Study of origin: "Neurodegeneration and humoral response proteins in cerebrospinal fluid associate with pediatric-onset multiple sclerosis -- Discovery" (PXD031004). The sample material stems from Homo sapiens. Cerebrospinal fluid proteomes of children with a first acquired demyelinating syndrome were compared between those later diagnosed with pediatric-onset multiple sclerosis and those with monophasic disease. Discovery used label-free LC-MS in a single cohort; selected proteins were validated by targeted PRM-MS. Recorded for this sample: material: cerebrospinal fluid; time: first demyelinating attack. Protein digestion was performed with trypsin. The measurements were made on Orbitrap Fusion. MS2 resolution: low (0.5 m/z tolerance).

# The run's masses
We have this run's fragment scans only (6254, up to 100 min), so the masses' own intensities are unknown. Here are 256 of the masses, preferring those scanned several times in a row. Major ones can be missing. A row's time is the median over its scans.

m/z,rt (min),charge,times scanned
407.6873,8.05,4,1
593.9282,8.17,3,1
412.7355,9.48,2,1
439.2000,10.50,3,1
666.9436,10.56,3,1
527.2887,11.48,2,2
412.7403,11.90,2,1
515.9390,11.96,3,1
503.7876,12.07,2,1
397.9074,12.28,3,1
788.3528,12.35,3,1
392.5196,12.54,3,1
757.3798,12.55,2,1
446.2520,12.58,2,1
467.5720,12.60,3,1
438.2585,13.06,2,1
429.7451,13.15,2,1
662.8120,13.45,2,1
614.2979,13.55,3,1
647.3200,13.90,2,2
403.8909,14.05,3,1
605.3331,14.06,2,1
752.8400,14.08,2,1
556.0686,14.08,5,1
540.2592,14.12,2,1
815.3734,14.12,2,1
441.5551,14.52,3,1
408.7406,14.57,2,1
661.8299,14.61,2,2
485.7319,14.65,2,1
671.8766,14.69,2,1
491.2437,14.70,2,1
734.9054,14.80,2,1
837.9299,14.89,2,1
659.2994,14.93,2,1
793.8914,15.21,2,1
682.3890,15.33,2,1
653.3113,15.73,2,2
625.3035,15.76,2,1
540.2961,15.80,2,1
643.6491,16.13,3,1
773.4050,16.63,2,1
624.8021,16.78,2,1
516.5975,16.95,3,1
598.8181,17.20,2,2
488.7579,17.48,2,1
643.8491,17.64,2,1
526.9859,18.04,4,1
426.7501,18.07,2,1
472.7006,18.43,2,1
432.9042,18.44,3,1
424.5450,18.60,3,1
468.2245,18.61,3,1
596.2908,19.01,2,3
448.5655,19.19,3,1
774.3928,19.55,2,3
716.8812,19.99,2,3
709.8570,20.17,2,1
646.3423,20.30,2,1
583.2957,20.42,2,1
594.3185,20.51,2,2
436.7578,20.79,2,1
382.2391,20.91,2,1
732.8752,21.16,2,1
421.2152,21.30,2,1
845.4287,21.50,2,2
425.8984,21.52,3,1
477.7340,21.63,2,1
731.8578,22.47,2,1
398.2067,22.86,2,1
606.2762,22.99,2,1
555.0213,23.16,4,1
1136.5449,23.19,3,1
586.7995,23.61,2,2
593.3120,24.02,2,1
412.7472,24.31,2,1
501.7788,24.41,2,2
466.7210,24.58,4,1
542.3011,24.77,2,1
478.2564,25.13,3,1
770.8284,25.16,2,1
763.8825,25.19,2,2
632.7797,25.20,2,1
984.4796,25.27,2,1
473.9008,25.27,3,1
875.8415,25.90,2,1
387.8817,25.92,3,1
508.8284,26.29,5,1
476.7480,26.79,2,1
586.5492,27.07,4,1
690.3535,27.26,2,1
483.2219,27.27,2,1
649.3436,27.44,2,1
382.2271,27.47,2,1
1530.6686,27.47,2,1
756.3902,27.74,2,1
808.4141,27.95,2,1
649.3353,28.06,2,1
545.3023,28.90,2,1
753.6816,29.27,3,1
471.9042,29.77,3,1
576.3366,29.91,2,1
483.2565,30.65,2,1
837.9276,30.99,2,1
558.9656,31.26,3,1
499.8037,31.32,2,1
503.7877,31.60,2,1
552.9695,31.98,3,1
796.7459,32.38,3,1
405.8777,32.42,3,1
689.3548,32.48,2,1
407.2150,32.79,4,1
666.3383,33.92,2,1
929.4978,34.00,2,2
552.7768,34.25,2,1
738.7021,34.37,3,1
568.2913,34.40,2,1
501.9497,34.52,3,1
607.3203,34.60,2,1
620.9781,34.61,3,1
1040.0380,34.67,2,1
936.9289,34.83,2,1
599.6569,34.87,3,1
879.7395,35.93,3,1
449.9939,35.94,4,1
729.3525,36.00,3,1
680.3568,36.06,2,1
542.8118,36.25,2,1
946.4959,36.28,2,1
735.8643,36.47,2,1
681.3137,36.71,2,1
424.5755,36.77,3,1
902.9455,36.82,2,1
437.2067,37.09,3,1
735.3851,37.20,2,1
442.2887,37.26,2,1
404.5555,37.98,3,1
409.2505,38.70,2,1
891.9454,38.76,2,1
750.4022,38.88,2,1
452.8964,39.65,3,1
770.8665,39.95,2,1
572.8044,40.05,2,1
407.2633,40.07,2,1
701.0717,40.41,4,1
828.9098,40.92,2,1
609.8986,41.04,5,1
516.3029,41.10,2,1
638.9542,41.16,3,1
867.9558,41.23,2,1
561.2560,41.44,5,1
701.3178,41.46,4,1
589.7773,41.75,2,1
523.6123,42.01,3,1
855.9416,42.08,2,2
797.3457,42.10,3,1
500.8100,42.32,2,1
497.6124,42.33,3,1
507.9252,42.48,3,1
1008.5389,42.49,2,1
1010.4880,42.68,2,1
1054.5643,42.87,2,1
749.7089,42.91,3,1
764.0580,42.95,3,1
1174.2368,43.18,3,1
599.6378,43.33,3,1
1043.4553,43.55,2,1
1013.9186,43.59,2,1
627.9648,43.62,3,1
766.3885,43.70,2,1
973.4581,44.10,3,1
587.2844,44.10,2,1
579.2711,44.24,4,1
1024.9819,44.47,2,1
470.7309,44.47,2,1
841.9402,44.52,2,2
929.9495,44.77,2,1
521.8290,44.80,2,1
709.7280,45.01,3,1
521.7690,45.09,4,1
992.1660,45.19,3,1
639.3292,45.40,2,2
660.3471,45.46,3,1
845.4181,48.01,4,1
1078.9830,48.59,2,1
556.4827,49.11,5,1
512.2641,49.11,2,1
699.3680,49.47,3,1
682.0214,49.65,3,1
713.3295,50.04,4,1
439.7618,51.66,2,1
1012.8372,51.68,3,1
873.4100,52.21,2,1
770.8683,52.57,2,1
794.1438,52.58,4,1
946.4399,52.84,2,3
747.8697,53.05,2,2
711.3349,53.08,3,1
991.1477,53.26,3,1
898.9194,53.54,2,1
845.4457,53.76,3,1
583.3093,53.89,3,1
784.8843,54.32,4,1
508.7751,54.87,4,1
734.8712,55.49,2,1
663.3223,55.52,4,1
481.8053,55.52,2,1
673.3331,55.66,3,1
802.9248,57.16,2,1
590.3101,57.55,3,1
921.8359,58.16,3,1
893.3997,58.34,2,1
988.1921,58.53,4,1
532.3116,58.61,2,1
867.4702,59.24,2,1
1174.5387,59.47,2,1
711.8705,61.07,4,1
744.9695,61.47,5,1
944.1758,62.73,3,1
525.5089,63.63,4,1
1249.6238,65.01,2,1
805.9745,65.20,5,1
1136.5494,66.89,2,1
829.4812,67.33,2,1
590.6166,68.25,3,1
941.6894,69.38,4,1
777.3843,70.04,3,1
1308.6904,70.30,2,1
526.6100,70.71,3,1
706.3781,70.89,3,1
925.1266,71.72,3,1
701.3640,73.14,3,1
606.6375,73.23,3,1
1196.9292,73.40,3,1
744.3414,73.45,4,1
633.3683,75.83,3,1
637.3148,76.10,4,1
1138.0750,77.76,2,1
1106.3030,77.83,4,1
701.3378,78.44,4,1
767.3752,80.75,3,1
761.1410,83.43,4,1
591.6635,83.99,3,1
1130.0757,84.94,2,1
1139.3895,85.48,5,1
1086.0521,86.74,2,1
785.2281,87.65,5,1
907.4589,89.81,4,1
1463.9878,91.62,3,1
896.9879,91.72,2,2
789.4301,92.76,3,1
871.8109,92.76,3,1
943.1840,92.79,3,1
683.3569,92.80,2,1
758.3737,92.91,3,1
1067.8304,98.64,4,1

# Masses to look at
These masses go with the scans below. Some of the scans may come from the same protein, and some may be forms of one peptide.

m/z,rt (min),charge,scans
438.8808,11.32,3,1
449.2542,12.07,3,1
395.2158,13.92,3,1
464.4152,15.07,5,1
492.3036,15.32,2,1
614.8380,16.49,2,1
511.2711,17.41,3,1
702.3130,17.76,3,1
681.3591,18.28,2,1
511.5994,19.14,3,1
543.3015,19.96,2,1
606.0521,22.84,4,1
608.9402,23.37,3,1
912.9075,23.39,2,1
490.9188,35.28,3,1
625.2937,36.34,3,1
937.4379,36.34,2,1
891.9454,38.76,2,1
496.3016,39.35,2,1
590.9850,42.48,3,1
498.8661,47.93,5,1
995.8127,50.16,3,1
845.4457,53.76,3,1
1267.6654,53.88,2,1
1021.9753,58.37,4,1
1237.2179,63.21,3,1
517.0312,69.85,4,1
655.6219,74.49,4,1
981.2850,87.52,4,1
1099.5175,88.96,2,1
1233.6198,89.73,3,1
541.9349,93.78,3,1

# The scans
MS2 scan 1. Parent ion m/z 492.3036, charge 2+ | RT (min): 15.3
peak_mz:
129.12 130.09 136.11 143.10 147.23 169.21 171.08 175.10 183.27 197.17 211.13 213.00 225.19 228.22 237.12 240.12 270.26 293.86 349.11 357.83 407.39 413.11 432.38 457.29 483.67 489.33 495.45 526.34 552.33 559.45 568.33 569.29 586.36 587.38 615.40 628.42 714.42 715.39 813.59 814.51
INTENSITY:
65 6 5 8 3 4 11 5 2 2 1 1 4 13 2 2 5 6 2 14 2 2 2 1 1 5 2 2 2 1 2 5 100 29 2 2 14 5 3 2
Assignments: 175.10 y1; 489.33 y5; 586.36 y6; 293.86 y6++; 714.42 y7; 357.83 y7++; 813.59 y8; 171.08 b2; 552.33 b6; 569.29 y6-NH3; 143.10 a2; 587.38 y6 iso1; 715.39 y7 iso1; 814.51 y8 iso1
Hits:
* GLVKPGGSLR (prob. 0.99)

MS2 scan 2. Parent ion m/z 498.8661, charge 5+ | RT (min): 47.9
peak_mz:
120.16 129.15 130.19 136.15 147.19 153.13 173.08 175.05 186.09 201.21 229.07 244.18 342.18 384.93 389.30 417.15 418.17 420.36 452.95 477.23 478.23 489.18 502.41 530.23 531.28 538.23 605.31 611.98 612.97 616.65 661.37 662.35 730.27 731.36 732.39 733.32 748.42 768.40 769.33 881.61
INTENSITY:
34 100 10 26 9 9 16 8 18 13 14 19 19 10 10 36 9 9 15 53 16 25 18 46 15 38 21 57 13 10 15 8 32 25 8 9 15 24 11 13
Assignments: 175.05 y1; 420.36 y4; 477.23 y5; 605.31 y6; 768.40 y7; 384.93 y7++; 881.61 y8; 611.98 y11++; 733.32 y14++; 489.18 y14+++; 538.23 y15+++; 244.18 y2-H2O; 417.15 b4-H2O; 530.23 b5-H2O; 661.37 b6-H2O; 748.42 b7-H2O; 120.16 imm(F); 136.15 imm(Y); 418.17 b4-H2O iso1; 478.23 y5 iso1; 531.28 b5-H2O iso1; 662.35 b6-H2O iso1; 769.33 y7 iso1
Hits:
* EPAHLMSLFGGKPMIIYKGGTSR (prob. 0.99)

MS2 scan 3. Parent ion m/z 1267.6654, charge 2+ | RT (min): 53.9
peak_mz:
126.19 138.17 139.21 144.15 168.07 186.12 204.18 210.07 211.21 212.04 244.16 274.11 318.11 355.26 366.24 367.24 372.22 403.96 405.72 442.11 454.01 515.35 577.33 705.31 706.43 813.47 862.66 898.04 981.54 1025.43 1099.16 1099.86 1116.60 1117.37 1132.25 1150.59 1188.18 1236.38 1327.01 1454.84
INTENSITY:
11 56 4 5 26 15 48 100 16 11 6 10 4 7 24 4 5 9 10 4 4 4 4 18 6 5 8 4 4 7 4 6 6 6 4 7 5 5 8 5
Assignments: 705.31 y6; 1116.60 y11; 1454.84 y15; 1150.59 y24++; 981.54 b10; 318.11 b3-H2O; 706.43 y6 iso1
Hits:
* SFTLASSETGVGAPISGPGIPGRFTK (prob. 0.90)

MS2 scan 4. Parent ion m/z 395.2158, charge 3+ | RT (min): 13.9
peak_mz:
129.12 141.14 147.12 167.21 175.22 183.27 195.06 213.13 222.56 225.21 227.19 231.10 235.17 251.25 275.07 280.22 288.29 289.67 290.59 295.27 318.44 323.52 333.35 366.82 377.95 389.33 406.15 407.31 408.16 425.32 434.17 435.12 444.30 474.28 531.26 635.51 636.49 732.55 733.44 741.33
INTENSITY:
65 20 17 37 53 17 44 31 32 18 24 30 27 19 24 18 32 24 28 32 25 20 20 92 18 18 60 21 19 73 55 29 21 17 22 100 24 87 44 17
Assignments: 175.22 y1; 288.29 y2; 425.32 y3; 635.51 y5; 318.44 y5++; 732.55 y6; 366.82 y6++; 290.59 y7+++; 333.35 y9+++; 275.07 b6++; 531.26 b6-H2O; 389.33 precursor-H2O+++; 636.49 y5 iso1; 733.44 y6 iso1
Hits:
* EGAGHPPLHLR (prob. 0.99)

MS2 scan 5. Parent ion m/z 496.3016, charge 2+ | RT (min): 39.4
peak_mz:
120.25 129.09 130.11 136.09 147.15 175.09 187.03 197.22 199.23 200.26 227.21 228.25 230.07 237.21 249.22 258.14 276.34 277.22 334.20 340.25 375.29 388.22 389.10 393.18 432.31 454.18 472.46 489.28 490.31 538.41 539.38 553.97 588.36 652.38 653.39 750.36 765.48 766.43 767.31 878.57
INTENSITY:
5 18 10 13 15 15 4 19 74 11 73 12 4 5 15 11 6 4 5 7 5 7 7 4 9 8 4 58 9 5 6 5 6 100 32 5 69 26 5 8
Assignments: 175.09 y1; 652.38 y5; 765.48 y6; 878.57 y7; 227.21 b2; 340.25 b3; 199.23 a2; 136.09 imm(Y); 653.39 y5 iso1; 766.43 y6 iso1
Hits:
* ILLKYGER (prob. 0.55)

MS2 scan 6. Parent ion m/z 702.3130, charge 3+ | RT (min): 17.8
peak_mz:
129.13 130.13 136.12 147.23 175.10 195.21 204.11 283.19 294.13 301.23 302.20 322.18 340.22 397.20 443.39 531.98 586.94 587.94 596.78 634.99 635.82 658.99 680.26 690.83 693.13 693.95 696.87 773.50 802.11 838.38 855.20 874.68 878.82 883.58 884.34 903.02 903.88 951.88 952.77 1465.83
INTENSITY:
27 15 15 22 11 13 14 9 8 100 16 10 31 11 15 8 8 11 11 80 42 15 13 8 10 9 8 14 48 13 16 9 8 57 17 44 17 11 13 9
Assignments: 147.23 y1; 204.11 y2; 301.23 y3; 443.39 y8++; 680.26 y12++; 773.50 y14++; 855.20 y15++; 883.58 y16++; 658.99 y18+++; 340.22 b3; 397.20 b4; 838.38 b15++; 903.02 b16++; 129.13 y1-H2O; 283.19 y3-H2O; 322.18 b3-H2O; 175.10 a2; 634.99 y17+++ or b17+++; 951.88 y17++ or b17++; 136.12 imm(Y)
Hits:
* MAHGYGEESEEERGLEPGK (prob. 0.99)

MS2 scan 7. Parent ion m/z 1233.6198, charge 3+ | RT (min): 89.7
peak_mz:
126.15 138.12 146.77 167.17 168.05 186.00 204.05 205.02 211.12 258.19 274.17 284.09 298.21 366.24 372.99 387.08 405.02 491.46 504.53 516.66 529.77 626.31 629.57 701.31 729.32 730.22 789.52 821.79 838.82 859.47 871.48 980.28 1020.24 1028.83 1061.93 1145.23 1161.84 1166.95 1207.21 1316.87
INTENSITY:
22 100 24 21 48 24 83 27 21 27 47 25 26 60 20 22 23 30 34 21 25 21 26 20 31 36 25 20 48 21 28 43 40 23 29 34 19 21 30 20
Assignments: 372.99 y3; 821.79 y16++; 491.46 b8++; 1161.84 b22++; 258.19 y2-H2O
Hits:
* ELPNIEERIMNSFGPSAATPAPPGVDTPPPSRPEK (prob. 0.90)

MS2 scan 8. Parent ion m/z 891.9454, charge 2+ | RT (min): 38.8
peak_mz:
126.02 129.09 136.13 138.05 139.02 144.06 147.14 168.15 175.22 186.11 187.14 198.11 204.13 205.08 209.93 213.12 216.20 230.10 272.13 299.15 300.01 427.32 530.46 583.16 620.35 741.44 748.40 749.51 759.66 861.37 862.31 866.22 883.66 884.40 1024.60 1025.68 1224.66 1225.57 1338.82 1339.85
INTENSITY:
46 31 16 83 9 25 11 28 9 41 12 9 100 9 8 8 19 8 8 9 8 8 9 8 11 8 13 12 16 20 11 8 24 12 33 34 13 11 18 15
Assignments: 175.22 y1; 620.35 y5; 748.40 y6; 861.37 y7; 1024.60 y8; 1224.66 y10; 1338.82 y11; 230.10 b2; 213.12 b2-NH3; 299.15 b3-H2O; 427.32 b4-H2O; 741.44 b7-H2O; 136.13 imm(Y); 862.31 y7 iso1; 1225.57 y10 iso1; 1339.85 y11 iso1
Hits:
* DNSKNSLYLQMNSLR (prob. 0.99)

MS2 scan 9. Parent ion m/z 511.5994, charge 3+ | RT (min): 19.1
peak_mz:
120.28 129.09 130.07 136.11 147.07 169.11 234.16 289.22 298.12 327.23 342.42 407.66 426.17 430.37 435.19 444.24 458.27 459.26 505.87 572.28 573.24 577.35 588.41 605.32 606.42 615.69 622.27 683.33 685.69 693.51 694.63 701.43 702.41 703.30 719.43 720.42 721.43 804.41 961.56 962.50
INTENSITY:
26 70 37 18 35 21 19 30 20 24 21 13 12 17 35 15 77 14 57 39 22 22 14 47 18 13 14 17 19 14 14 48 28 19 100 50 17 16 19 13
Assignments: 147.07 y1; 435.19 y3; 572.28 y4; 701.43 y5; 327.23 b3; 458.27 b4; 605.32 b5; 719.43 b6; 961.56 b8; 683.33 y5-H2O; 577.35 a5; 129.09 a1 or y1-H2O; 407.66 y6++ or b7-H2O++; 505.87 precursor-H2O+++; 459.26 b4 iso1; 606.42 b5 iso1; 702.41 y5 iso1; 720.42 b6 iso1; 962.50 b8 iso1
Hits:
* RLGMFNIQ(deam)HC(cam)KK (prob. 0.95)

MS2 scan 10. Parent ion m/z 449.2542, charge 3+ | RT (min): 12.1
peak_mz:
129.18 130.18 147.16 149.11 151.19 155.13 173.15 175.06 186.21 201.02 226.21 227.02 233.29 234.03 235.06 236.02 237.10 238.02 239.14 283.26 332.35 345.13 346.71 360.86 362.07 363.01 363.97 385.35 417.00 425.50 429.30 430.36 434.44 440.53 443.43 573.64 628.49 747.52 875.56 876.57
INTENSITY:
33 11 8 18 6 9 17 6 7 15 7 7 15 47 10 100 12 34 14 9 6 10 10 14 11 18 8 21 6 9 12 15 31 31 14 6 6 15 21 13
Assignments: 147.16 y1; 332.35 y3; 429.30 y4; 628.49 y6; 573.64 y10++; 201.02 b2; 129.18 y1-H2O; 434.44 y8-H2O++; 173.15 a2
Hits:
* AEFIKEAQPGKK (prob. 0.99)

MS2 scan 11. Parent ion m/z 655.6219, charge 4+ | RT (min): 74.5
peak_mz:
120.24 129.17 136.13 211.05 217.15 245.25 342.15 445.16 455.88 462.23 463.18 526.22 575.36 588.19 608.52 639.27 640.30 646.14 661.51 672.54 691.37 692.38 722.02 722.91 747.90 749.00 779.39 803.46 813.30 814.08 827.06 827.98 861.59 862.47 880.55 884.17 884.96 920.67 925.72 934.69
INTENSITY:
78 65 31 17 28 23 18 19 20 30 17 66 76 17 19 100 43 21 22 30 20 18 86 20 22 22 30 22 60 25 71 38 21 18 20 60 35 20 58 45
Assignments: 526.22 y4; 639.27 y5; 342.15 b3; 672.54 b11++; 722.02 b12++; 827.06 b14++; 884.17 b15++; 934.69 b16++; 747.90 b19+++; 925.72 b16-H2O++; 120.24 imm(F); 640.30 y5 iso1
Hits:
* ANRPFLVFIREVPLNTIIFM(ox)GR (prob. 0.90)

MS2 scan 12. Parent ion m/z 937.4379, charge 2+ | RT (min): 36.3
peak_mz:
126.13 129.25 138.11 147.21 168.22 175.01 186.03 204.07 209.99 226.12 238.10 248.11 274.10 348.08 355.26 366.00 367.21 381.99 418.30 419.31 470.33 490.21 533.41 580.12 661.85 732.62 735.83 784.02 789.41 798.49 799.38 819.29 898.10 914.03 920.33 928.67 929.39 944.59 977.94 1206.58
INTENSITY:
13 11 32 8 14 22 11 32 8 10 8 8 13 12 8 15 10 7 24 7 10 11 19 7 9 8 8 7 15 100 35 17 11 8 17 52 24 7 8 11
Assignments: 175.01 y1; 418.30 y3; 533.41 y4; 661.85 y12++; 366.00 b3; 798.49 b7; 944.59 y9-H2O; 1206.58 y11-NH3; 789.41 y15-H2O++; 348.08 b3-H2O; 928.67 precursor-H2O++; 419.31 y3 iso1; 799.38 b7 iso1
Hits:
* YDSVSVFNGAVSDDSRR (prob. 0.90)

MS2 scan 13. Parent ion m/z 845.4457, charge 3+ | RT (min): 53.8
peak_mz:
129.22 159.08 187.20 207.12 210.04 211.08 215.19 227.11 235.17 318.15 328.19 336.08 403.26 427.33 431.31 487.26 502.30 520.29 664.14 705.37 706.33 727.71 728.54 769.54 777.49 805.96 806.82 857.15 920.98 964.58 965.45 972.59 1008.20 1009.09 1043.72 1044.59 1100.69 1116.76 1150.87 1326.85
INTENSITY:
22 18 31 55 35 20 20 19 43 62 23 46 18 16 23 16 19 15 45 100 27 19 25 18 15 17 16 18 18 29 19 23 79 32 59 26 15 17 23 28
Same neutral mass as scan 3, in a different charge state and at about the same time. The peaks in common include scan 3's y6, y11 and y24++.
Assignments: 705.37 y6; 972.59 y9; 1116.76 y11; 1326.85 y13; 664.14 y13++; 777.49 y16++; 805.96 y17++; 920.98 y19++; 1008.20 y21++; 1043.72 y22++; 1150.87 y24++; 235.17 b2; 336.08 b3; 520.29 b5; 129.22 y1-H2O; 318.15 b3-H2O; 431.31 b4-H2O; 502.30 b5-H2O; 207.12 a2; 706.33 y6 iso1
Hits:
* SFTLASSETGVGAPISGPGIPGRFTK (prob. 0.99)

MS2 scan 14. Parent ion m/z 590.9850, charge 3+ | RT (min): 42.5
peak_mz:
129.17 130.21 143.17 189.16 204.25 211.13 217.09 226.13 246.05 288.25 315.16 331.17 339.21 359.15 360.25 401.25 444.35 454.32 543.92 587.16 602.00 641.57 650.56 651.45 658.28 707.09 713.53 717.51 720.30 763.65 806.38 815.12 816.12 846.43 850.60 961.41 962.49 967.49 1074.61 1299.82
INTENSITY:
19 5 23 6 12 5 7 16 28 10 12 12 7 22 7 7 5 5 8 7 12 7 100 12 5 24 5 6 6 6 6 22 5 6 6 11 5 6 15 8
Assignments: 204.25 y2; 717.51 y6; 846.43 y7; 961.41 y8; 1074.61 y9; 602.00 y10++; 1299.82 y11; 650.56 y11++; 707.09 y12++; 763.65 y13++; 815.12 y14++; 543.92 y14+++; 850.60 y15++; 143.17 b2; 246.05 b3; 720.30 b13++; 129.17 y1-H2O; 315.16 y3-H2O; 641.57 y11-H2O++; 331.17 a4; 444.35 a5; 359.15 b4 or y9+++; 962.49 y8 iso1
Hits:
* AACLLPKLDELRDEGK (prob. 0.99)

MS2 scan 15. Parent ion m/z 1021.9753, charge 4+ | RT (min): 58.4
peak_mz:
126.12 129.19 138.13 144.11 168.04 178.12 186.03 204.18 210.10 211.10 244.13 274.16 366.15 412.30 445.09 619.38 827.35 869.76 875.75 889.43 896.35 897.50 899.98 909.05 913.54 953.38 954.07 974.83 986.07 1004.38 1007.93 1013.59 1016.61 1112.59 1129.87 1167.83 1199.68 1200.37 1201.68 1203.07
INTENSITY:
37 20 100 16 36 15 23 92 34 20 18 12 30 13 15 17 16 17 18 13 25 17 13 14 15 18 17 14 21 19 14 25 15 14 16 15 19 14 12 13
Assignments: 619.38 y5; 896.35 y7; 1112.59 y9; 274.16 b2; 875.75 b23+++; 1199.68 y10 or a10; 897.50 y7 iso1
Hits:
* SWSLLHTEC(cam)LPEIC(cam)AGPHLPHSTVYSSENYSGWNR (prob. 0.60)

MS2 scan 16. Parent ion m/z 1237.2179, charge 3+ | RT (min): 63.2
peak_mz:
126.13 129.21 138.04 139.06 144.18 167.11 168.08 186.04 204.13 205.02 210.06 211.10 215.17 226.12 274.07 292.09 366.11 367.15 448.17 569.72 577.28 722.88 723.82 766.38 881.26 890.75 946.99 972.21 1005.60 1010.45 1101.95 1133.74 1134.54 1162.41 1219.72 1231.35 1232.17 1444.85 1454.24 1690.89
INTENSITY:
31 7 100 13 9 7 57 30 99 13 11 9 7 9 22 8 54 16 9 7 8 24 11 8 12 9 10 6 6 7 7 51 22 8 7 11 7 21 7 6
Assignments: 168.08 y3++; 448.17 y4; 577.28 y5; 890.75 y8; 1005.60 y9; 1219.72 y11; 1444.85 y13; 722.88 y13++; 1690.89 y15; 766.38 b14++; 881.26 b16++; 1010.45 b18++; 1133.74 b20++; 1454.24 b26++; 1231.35 precursor-H2O+++
Hits:
* RKEAEGTEEGGEEEDDEEMDPQTIDSLIELSTK (prob. 0.90)

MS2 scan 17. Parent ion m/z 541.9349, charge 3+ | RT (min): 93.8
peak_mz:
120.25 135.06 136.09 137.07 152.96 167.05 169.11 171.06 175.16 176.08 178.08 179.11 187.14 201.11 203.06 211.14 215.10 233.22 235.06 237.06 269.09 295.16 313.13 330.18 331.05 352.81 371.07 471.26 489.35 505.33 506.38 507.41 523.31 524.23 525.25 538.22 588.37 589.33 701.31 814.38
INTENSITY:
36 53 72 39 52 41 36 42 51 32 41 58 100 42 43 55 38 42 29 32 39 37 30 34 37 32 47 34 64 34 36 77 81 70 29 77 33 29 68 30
Assignments: 175.16 y1; 136.09 imm(Y)
Hits:
* C(cam)TANNSAGVVLYQAR (prob. 0.55)

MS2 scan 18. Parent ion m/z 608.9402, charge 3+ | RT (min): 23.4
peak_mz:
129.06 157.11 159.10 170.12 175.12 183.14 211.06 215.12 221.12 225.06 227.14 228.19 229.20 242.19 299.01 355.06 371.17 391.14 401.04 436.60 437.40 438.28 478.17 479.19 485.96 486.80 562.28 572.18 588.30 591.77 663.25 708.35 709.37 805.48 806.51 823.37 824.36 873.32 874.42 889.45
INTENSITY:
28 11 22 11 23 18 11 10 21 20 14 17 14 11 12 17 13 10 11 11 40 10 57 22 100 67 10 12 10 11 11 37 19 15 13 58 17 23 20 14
Assignments: 175.12 y1; 391.14 y3; 478.17 y4; 708.35 y6; 823.37 y7; 889.45 b7; 157.11 y1-H2O; 159.10 imm(W); 479.19 y4 iso1; 709.37 y6 iso1; 824.36 y7 iso1
Hits:
* WMKNEEALDTESSER (prob. 0.90)

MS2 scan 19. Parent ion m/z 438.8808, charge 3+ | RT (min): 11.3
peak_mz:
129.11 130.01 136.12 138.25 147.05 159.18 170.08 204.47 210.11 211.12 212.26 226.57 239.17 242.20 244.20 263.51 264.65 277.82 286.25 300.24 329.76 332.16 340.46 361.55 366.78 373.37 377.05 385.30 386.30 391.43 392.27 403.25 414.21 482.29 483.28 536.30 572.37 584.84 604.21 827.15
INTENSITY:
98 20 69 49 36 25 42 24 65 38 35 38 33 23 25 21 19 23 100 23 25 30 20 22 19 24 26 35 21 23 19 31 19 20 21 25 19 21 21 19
Assignments: 147.05 y1; 138.25 y2++; 403.25 y3; 414.21 y6++; 536.30 y8++; 244.20 b2; 391.43 b3; 377.05 b6++; 584.84 b9++; 385.30 y3-H2O; 373.37 b3-H2O; 286.25 b5-H2O++; 129.11 a1 or y1-H2O; 136.12 imm(Y)
Hits:
* RSFPTYC(cam)QQK (prob. 0.99)

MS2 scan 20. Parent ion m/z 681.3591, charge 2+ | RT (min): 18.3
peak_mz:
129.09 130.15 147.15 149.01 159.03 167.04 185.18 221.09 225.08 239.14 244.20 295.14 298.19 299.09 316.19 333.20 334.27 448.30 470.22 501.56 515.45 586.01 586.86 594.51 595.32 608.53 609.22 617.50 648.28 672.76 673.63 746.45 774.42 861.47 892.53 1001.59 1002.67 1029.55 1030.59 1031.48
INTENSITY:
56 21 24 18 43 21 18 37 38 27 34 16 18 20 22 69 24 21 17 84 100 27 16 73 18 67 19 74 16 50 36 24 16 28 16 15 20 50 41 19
Assignments: 147.15 y1; 333.20 y2; 470.22 y3; 746.45 y5; 448.30 b3; 892.53 b7; 1029.55 b8; 515.45 b8++; 129.09 y1-H2O; 316.19 y2-NH3; 1001.59 a8; 608.53 b9++ or y9-H2O++; 617.50 y4 or y9++; 672.76 precursor-H2O++; 159.03 imm(W); 1030.59 b8 iso1
Hits:
* KYRPAEFHWK (prob. 0.99)

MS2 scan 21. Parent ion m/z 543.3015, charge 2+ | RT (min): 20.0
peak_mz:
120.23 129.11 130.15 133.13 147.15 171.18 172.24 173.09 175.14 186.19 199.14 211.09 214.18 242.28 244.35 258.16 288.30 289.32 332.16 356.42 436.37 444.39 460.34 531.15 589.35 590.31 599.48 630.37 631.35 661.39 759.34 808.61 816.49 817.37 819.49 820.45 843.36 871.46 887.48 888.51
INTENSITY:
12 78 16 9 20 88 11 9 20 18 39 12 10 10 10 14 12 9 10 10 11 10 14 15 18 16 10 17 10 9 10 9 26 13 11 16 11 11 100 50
Assignments: 175.14 y1; 531.15 y4; 630.37 y5; 759.34 y6; 816.49 y7; 887.48 y8; 444.39 y8++; 199.14 b2; 171.18 a2; 242.28 a3; 817.37 y7 iso1; 888.51 y8 iso1
Hits:
* VVAGEVQVQ(deam)R (prob. 0.60)
* VVAGEVQ(deam)VQR (prob. 0.40)
Too few site-determining ions to place the modification firmly.

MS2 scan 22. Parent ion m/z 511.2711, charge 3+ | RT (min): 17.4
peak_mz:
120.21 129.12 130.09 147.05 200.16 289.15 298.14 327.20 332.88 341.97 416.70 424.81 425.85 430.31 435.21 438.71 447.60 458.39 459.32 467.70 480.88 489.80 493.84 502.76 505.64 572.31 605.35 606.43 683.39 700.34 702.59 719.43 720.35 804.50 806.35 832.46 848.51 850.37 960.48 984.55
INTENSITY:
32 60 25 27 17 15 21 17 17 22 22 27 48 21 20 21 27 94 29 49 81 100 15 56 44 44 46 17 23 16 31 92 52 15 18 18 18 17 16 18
Against scan 9, the neutral mass is about 0.98 Da lighter. The peaks in common include scan 9's b3, b4, b5, b6, y1, y3 and y4.
Assignments: 147.05 y1; 435.21 y3; 572.31 y4; 700.34 y5; 327.20 b3; 458.39 b4; 605.35 b5; 719.43 b6; 832.46 b7; 416.70 b7++; 960.48 b8; 480.88 b8++; 683.39 y5-NH3; 430.31 a4; 129.12 a1 or y1-H2O; 505.64 precursor-H2O+++; 120.21 imm(F); 459.32 b4 iso1; 606.43 b5 iso1; 720.35 b6 iso1
Hits:
* RLGMFNIQHC(cam)KK (prob. 0.99)

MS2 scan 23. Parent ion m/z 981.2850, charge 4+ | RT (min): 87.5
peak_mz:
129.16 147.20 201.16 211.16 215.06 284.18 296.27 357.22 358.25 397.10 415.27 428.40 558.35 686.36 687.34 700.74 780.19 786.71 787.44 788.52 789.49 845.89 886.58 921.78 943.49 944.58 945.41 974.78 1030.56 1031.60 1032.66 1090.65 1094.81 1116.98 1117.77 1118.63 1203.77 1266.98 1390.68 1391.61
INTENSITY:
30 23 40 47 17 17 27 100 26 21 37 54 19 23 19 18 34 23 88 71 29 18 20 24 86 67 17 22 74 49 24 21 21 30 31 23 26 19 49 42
Assignments: 147.20 y1; 357.22 y3; 428.40 y4; 686.36 y6; 787.44 y7; 886.58 y8; 943.49 y9; 1030.56 y10; 1116.98 y22++; 201.16 b2; 415.27 b4; 1094.81 b21++; 1390.68 b27++; 129.16 y1-H2O; 296.27 b3-H2O; 358.25 y3 iso1; 944.58 y9 iso1; 1031.60 y10 iso1
Hits:
* LSITGTYDLKSVLGQLGITKVFSNGADLSGVTEEAPLK (prob. 0.90)

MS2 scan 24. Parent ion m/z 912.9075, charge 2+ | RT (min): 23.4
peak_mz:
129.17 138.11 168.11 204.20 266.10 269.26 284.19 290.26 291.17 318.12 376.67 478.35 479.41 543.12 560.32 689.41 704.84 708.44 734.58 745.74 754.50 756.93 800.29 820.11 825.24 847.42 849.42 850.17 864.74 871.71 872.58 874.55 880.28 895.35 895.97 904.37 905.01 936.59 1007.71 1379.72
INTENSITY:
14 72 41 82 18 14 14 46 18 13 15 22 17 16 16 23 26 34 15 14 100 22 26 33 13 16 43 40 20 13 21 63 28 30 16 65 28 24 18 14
Assignments: 478.35 y4; 708.44 y6; 936.59 y8; 1007.71 y9; 1379.72 y12; 754.50 y13++; 820.11 y14++; 318.12 b2; 560.32 b4; 689.41 b5; 290.26 a2; 904.37 precursor-H2O++
Hits:
* WMKNEEALDTESSER (prob. 0.99)

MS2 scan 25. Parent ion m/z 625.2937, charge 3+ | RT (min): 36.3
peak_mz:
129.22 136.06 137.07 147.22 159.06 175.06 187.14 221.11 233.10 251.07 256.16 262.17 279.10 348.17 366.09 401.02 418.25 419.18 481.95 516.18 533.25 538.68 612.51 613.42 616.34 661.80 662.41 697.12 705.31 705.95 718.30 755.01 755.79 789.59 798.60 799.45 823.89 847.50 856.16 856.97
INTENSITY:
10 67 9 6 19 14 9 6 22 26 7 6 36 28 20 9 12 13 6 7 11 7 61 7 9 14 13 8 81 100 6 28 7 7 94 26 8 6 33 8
The same neutral mass as scan 12, at another charge and at about the same time. Shared peaks include that scan's b3, y1, y3, y4 and y12++.
Assignments: 175.06 y1; 418.25 y3; 533.25 y4; 481.95 y9++; 538.68 y10++; 612.51 y11++; 661.80 y12++; 705.31 y13++; 755.01 y14++; 798.60 y15++; 856.16 y16++; 279.10 b2; 366.09 b3; 233.10 b4++; 516.18 y4-NH3; 718.30 y6-NH3; 789.59 y15-H2O++; 348.17 b3-H2O; 251.07 a2; 136.06 imm(Y)
Hits:
* YDSVSVFNGAVSDDSRR (prob. 0.99)

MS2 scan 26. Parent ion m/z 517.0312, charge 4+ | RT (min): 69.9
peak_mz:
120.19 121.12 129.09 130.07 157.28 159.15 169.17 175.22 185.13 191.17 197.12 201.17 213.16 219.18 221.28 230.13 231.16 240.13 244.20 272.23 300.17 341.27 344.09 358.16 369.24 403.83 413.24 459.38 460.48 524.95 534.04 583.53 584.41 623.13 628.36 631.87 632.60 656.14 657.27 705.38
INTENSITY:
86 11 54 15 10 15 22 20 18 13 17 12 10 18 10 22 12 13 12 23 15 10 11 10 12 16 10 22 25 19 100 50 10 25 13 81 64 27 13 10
Assignments: 175.22 y1; 459.38 y3; 403.83 y6++; 460.48 y7++; 534.04 y8++; 583.53 y9++; 631.87 y10++; 300.17 b2; 413.24 b3; 272.23 a2; 705.38 y5 or y11++; 120.19 imm(F); 159.15 imm(W)
Hits:
* WLLNEFPVFITMDKRR (prob. 0.99)

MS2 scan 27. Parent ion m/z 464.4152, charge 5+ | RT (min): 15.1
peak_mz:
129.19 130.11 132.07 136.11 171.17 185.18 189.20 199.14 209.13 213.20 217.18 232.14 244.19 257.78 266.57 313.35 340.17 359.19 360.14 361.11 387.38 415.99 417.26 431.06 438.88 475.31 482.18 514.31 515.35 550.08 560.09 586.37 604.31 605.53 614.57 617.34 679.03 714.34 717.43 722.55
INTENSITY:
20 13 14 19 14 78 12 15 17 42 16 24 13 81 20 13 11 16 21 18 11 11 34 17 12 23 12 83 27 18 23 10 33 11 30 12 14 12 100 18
Compared with scan 6, this peptide measures about 213.12 Da heavier. Recurring here: scan 6's b3. Shifted by that mass, divided by the ion's charge: scan 6's y1 to 360.14 (y3 here), y2 to 417.26 (y4 here), y3 to 514.31 (y5 here), y8++ to 550.08 (y10++ here).
Assignments: 232.14 y2; 360.14 y3; 417.26 y4; 209.13 y4++; 514.31 y5; 257.78 y5++; 550.08 y10++; 614.57 y11++; 679.03 y12++; 722.55 y13++; 340.17 b3; 199.14 b4++; 617.34 b6; 482.18 y13+++ or b9++; 136.11 imm(Y); 515.35 y5 iso1
Hits:
* MAHGYGEESEEERGLEPGKGR (prob. 0.99)

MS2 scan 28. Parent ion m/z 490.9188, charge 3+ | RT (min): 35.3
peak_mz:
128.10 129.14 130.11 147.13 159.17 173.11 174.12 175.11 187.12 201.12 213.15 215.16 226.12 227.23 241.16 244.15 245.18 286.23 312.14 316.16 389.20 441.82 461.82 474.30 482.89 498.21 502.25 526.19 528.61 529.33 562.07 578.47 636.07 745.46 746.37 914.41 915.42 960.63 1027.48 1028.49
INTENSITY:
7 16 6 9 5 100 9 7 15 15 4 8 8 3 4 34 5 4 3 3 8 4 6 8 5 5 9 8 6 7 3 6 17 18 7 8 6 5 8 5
Assignments: 147.13 y1; 914.41 y10; 173.11 b2; 1027.48 b12; 129.14 y1-H2O; 226.12 b3-H2O or y2-H2O; 244.15 y2 or b3; 915.42 y10 iso1; 1028.49 b12 iso1
Hits:
* ATADTPAPASSGLSPK (prob. 0.90)

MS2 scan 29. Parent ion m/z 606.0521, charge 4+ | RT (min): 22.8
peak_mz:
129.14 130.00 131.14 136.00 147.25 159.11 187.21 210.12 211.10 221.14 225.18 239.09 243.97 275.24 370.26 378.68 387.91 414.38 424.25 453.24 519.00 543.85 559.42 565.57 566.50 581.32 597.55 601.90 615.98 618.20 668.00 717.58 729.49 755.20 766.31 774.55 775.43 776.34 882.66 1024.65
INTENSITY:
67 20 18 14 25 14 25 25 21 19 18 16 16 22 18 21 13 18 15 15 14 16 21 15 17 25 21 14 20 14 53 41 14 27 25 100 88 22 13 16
Assignments: 147.25 y1; 275.24 y2; 559.42 y5; 668.00 y12++; 717.58 y13++; 159.11 b2; 774.55 b7; 129.14 y1-H2O; 601.90 precursor-H2O++++; 136.00 imm(Y)
Hits:
* GTDKEQDVDVSSHSYTINGLKK (prob. 0.90)

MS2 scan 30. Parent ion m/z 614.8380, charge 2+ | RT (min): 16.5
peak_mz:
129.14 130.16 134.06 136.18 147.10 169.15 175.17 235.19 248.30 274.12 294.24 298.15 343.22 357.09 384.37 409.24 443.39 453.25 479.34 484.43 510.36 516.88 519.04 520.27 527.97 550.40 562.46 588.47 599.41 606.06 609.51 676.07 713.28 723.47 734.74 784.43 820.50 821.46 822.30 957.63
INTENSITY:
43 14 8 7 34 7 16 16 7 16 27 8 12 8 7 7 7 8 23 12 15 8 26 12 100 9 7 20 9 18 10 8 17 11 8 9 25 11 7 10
Assignments: 294.24 y2; 820.50 y7; 957.63 y8; 479.34 y8++; 527.97 y9++; 175.17 b2; 409.24 b4; 129.14 y1-H2O; 562.46 y10-H2O++; 147.10 y1 or a2; 606.06 precursor-H2O++; 821.46 y7 iso1
Hits:
* SSPHGKDLLFK (prob. 0.99)

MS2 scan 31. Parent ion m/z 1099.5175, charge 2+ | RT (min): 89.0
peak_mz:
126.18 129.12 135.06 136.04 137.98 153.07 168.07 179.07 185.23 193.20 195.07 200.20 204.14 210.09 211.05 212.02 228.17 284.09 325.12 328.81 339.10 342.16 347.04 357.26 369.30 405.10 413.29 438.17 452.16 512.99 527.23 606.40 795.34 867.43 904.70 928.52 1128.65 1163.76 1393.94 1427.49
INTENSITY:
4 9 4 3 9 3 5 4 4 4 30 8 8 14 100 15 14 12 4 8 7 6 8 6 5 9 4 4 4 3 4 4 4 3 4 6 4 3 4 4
Assignments: 204.14 y2; 452.16 y4; 928.52 y8; 1128.65 y10; 1427.49 y12; 228.17 b2; 342.16 b3; 129.12 y1-H2O; 795.34 y7-H2O; 210.09 b2-H2O; 211.05 b2-NH3; 325.12 b3-NH3; 438.17 b4-NH3; 867.43 b9-NH3; 200.20 a2
Hits:
* NLNLGGAMIWSIDMDDFTGK (prob. 0.90)

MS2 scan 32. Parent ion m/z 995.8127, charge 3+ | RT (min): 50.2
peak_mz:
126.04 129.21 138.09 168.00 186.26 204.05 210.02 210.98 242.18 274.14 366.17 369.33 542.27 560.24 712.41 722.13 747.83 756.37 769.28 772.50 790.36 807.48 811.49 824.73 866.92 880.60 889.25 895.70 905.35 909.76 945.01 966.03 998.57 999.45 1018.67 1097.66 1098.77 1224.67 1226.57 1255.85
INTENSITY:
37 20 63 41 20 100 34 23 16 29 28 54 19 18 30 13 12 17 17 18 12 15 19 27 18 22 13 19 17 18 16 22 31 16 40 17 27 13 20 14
Assignments: 369.33 y3; 242.18 y4++; 712.41 y6; 811.49 y7; 1224.67 y11; 560.24 b6; 542.27 b6-H2O
Hits:
* ATDSGQPPLHEDTDIAIQVADVNDNPPR (prob. 0.90)

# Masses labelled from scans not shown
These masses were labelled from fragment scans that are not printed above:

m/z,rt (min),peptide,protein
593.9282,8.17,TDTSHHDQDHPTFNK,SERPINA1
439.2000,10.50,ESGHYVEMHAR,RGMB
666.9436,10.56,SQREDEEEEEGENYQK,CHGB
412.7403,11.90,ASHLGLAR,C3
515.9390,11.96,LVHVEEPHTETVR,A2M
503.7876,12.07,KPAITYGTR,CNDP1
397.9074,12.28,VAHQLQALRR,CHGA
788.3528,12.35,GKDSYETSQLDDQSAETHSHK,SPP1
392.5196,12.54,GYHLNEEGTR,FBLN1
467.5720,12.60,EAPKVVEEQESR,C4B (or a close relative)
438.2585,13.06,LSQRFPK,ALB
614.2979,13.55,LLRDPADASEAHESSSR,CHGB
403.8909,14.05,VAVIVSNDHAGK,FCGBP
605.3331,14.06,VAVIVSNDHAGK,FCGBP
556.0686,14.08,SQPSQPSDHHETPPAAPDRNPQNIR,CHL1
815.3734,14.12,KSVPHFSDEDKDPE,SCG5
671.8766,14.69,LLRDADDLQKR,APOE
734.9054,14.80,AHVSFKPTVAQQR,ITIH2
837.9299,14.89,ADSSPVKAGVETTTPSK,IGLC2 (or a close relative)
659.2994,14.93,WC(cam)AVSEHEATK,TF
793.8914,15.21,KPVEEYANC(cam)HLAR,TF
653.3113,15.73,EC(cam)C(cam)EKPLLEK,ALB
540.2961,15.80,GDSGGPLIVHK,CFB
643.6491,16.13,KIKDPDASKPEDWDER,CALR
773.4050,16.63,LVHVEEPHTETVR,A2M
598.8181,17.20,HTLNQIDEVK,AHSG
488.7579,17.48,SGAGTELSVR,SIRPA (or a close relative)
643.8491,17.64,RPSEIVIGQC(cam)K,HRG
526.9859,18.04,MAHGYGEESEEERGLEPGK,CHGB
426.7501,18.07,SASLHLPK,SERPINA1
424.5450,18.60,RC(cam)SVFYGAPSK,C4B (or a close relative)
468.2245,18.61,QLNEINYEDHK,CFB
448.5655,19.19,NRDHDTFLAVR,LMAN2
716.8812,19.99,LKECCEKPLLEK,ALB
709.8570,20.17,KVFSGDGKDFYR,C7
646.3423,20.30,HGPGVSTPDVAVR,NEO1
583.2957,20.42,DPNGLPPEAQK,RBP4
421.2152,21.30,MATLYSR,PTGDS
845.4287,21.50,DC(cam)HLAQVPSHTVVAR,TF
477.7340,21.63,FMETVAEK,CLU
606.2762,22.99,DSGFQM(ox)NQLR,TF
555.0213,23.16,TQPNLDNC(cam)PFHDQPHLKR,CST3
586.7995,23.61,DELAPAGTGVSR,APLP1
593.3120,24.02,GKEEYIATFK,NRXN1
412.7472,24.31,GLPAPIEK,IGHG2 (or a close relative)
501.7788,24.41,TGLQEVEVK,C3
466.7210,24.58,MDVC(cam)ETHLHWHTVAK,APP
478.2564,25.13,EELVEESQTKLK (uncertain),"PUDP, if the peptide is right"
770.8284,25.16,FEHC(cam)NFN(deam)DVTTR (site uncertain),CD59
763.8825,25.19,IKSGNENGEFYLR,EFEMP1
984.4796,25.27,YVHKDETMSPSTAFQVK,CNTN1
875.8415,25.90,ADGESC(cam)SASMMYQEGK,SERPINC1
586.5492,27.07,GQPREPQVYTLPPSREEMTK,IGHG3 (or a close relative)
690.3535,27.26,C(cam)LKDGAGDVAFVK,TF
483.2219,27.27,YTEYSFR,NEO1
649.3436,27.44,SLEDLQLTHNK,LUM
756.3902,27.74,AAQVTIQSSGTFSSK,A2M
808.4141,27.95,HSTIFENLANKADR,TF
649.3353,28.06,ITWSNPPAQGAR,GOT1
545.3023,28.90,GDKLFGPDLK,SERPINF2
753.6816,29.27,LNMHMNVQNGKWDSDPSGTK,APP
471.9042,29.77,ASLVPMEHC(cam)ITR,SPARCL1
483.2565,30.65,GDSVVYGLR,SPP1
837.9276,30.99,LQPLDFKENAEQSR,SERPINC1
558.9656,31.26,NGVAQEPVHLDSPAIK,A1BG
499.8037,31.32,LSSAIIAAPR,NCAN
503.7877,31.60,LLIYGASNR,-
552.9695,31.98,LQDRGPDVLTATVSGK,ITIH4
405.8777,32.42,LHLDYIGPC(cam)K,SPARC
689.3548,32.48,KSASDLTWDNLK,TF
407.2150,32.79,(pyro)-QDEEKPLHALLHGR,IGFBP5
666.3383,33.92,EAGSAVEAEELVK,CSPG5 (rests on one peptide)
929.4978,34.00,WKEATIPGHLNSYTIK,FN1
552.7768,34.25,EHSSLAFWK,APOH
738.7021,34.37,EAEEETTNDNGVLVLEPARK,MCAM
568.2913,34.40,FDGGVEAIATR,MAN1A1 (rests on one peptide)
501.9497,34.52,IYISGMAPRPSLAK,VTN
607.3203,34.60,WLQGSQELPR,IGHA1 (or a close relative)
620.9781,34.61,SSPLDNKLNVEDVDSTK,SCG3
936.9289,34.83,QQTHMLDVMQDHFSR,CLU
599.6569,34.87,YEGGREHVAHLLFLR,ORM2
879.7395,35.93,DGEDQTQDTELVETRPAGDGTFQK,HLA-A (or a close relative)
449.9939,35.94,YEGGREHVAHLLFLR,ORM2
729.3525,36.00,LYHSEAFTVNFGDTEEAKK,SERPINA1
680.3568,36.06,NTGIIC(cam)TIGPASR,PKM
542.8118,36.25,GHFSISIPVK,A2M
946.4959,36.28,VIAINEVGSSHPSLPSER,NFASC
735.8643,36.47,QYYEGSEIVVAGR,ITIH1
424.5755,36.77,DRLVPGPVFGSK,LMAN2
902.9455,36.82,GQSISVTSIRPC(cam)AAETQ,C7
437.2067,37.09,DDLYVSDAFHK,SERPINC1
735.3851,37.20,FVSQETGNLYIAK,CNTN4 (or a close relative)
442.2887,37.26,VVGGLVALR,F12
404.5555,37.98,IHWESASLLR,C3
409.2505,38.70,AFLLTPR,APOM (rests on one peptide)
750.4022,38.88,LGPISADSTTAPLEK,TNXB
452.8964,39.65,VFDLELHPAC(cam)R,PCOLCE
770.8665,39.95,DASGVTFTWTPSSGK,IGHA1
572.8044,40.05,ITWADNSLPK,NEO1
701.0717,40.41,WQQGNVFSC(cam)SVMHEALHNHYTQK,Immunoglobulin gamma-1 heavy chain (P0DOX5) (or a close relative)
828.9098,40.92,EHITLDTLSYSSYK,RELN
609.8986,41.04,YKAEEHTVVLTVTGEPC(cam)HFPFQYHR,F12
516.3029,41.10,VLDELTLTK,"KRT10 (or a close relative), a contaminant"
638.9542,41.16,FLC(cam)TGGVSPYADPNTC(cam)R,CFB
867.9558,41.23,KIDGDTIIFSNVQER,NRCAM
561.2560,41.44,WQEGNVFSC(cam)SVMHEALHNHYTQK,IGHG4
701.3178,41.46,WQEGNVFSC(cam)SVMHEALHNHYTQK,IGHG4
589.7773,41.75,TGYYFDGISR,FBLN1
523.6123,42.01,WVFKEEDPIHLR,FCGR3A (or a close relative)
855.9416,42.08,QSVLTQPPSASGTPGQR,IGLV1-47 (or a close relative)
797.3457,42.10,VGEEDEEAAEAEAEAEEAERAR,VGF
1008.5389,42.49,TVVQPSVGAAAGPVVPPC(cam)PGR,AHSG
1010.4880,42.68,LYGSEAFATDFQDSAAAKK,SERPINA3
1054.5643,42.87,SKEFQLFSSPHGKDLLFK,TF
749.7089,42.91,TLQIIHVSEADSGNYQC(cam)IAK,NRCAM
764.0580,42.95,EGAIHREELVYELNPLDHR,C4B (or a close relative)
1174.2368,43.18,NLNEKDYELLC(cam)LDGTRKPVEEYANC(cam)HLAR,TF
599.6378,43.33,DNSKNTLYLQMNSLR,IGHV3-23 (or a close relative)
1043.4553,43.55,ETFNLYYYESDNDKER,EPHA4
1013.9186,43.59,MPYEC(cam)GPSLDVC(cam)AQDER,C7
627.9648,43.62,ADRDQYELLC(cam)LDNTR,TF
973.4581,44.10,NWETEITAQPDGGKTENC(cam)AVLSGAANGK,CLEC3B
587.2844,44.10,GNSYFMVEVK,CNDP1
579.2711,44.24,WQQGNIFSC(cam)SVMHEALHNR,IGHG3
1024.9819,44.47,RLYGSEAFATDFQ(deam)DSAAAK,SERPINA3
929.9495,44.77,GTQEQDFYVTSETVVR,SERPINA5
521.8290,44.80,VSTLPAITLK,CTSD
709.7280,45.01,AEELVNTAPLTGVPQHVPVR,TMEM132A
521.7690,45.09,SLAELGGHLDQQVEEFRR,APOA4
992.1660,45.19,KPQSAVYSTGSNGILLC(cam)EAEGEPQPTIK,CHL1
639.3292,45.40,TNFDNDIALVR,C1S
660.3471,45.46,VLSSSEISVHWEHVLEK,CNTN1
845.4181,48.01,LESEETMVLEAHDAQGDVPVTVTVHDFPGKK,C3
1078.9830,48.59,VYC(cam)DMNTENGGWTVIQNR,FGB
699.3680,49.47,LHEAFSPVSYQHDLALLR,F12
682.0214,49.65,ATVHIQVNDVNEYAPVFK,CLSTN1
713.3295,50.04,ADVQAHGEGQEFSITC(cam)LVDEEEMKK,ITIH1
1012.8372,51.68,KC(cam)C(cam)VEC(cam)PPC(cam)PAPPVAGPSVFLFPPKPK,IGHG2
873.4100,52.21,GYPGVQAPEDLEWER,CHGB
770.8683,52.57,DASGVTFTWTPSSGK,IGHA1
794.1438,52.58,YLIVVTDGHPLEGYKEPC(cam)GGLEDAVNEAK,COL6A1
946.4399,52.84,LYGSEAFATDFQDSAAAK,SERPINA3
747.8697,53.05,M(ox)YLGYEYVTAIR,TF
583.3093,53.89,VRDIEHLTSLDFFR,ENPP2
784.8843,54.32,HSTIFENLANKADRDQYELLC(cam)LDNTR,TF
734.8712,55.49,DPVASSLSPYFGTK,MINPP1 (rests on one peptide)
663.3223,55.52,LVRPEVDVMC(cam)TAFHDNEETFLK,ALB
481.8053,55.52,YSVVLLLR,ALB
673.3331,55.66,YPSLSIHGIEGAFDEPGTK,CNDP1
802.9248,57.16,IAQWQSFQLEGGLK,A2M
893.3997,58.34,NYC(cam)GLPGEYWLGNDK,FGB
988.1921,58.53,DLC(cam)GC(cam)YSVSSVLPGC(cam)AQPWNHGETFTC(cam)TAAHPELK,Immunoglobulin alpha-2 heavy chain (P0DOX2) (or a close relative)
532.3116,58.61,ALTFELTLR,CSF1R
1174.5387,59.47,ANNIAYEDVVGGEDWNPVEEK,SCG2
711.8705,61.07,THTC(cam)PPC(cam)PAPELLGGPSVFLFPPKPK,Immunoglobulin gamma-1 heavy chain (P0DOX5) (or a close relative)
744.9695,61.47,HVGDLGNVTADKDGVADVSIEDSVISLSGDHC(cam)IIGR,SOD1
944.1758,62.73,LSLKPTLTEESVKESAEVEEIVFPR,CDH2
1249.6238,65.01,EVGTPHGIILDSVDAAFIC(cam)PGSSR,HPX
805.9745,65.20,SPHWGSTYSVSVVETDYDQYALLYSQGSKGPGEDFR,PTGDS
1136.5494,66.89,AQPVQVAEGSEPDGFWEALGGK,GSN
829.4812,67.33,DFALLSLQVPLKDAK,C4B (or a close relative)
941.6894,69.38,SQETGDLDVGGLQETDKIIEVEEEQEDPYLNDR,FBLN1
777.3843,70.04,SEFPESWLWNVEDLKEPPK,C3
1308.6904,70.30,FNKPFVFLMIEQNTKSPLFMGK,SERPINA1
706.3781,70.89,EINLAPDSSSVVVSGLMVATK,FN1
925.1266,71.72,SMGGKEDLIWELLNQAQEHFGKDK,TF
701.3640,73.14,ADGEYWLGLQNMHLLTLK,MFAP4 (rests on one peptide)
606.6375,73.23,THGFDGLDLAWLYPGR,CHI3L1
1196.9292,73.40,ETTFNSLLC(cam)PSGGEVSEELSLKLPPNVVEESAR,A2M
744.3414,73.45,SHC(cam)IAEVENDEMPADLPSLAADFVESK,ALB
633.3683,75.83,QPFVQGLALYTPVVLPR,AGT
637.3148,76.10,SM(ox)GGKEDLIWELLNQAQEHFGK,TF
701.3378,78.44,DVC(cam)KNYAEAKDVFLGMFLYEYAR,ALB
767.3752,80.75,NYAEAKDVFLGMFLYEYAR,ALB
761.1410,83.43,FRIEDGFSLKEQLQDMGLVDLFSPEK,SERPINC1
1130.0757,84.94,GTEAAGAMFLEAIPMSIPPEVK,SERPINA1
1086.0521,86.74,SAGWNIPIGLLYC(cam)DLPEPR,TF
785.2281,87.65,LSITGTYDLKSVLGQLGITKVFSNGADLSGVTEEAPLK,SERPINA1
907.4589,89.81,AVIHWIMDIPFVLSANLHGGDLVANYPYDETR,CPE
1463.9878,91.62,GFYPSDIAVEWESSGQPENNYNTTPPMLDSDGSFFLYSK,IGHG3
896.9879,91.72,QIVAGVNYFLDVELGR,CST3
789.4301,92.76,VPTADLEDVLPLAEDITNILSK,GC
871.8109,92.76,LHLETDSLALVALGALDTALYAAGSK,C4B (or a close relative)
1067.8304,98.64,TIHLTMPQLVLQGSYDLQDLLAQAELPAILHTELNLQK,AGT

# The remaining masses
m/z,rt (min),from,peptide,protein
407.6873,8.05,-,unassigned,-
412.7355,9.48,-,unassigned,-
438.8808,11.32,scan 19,RSFPTYC(cam)QQK,CFI
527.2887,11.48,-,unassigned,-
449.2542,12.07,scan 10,AEFIKEAQPGKK,CHI3L1
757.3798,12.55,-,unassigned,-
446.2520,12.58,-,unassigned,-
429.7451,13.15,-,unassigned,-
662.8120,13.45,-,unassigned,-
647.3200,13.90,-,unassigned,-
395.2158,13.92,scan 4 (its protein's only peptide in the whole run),EGAGHPPLHLR,LILRA2 (rests on one peptide)
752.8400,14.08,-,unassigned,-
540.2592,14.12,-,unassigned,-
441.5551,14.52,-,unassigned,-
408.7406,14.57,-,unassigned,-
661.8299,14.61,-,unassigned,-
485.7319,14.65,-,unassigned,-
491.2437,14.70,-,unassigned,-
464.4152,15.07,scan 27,MAHGYGEESEEERGLEPGKGR,CHGB
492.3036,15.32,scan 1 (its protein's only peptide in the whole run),GLVKPGGSLR,IGHV3-15 (or a close relative) (rests on one peptide)
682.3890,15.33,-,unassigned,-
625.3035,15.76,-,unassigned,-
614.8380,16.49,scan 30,SSPHGKDLLFK,TF
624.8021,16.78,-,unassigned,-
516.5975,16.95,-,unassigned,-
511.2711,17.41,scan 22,RLGMFNIQHC(cam)KK,SERPINA1
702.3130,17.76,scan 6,MAHGYGEESEEERGLEPGK,CHGB
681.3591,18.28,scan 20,KYRPAEFHWK,CLSTN1
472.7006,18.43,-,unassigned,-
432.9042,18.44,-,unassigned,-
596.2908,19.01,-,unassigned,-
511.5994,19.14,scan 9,RLGMFNIQ(deam)HC(cam)KK,SERPINA1
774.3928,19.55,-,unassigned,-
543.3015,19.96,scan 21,VVAGEVQVQ(deam)R (site uncertain),IGSF8
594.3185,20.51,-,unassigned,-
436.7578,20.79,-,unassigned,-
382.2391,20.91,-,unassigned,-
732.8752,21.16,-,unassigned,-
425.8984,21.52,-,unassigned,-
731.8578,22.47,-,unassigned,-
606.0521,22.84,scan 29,GTDKEQDVDVSSHSYTINGLKK,NEO1
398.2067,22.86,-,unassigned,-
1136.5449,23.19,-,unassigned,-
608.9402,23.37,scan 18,WMKNEEALDTESSER,NEO1
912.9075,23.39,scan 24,WMKNEEALDTESSER,NEO1
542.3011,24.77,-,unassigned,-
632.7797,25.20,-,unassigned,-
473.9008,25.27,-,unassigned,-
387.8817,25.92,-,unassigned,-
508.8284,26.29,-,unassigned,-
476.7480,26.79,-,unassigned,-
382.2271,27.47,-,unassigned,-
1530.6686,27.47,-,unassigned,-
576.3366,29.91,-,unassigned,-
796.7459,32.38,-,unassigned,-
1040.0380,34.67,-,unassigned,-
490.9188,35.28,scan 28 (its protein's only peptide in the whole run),ATADTPAPASSGLSPK,ZFC3H1 (rests on one peptide)
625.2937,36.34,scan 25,YDSVSVFNGAVSDDSRR,PCOLCE
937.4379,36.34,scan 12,YDSVSVFNGAVSDDSRR,PCOLCE
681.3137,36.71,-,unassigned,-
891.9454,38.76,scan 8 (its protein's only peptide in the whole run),DNSKNSLYLQMNSLR,IGHV3-43D (or a close relative) (rests on one peptide)
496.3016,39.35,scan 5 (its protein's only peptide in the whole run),ILLKYGER (uncertain),"NLRP4, if the peptide is right (rests on one peptide)"
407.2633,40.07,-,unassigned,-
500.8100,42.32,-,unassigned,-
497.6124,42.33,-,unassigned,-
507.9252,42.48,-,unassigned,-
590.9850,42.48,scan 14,AACLLPKLDELRDEGK,ALB
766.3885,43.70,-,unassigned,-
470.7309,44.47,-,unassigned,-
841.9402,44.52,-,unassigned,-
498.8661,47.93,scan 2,EPAHLMSLFGGKPMIIYKGGTSR,GSN
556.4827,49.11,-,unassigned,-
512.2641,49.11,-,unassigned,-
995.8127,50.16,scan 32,ATDSGQPPLHEDTDIAIQVADVNDNPPR,FAT2
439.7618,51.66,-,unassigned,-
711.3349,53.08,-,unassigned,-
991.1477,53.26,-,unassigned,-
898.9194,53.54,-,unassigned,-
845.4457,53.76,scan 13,SFTLASSETGVGAPISGPGIPGRFTK,CHI3L1
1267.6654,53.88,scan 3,SFTLASSETGVGAPISGPGIPGRFTK,CHI3L1
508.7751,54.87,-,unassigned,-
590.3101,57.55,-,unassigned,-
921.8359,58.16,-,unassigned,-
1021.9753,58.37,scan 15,SWSLLHTEC(cam)LPEIC(cam)AGPHLPHSTVYSSENYSGWNR (uncertain),"RELN, if the peptide is right"
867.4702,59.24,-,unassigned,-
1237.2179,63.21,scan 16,RKEAEGTEEGGEEEDDEEMDPQTIDSLIELSTK,VGF
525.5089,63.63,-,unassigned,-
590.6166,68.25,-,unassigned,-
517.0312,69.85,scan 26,WLLNEFPVFITMDKRR,CNTN1
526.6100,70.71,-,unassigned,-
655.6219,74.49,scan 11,ANRPFLVFIREVPLNTIIFM(ox)GR,SERPINC1
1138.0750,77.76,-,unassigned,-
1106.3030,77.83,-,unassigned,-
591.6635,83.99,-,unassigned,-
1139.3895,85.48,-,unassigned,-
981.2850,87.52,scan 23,LSITGTYDLKSVLGQLGITKVFSNGADLSGVTEEAPLK,SERPINA1
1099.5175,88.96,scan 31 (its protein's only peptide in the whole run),NLNLGGAMIWSIDMDDFTGK,CHI3L2 (rests on one peptide)
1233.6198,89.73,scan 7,ELPNIEERIMNSFGPSAATPAPPGVDTPPPSRPEK,COL6A3
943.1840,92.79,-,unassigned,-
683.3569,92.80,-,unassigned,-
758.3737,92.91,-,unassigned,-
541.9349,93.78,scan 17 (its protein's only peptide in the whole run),C(cam)TANNSAGVVLYQAR (uncertain),"DSCAM, if the peptide is right (rests on one peptide)"

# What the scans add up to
- Scans 3, 10 and 13: 2 peptides of Chitinase-3-like protein 1 (CHI3L1, P36222). These scans cover residues 159-170 and 264-289 of its 383 residues.
- Scans 6 and 27: 2 peptides of Secretogranin-1 (CHGB, P05060). These scans cover residues 397-417 of its 677 residues.
- Scans 9, 22 and 23: 2 peptides of Alpha-1-antitrypsin (SERPINA1, P01009). These scans cover residues 247-258 and 315-352 of its 418 residues.
- Scans 18, 24 and 29: 2 peptides of Neogenin (NEO1, Q92859). These scans cover residues 282-296 and 580-601 of its 1461 residues.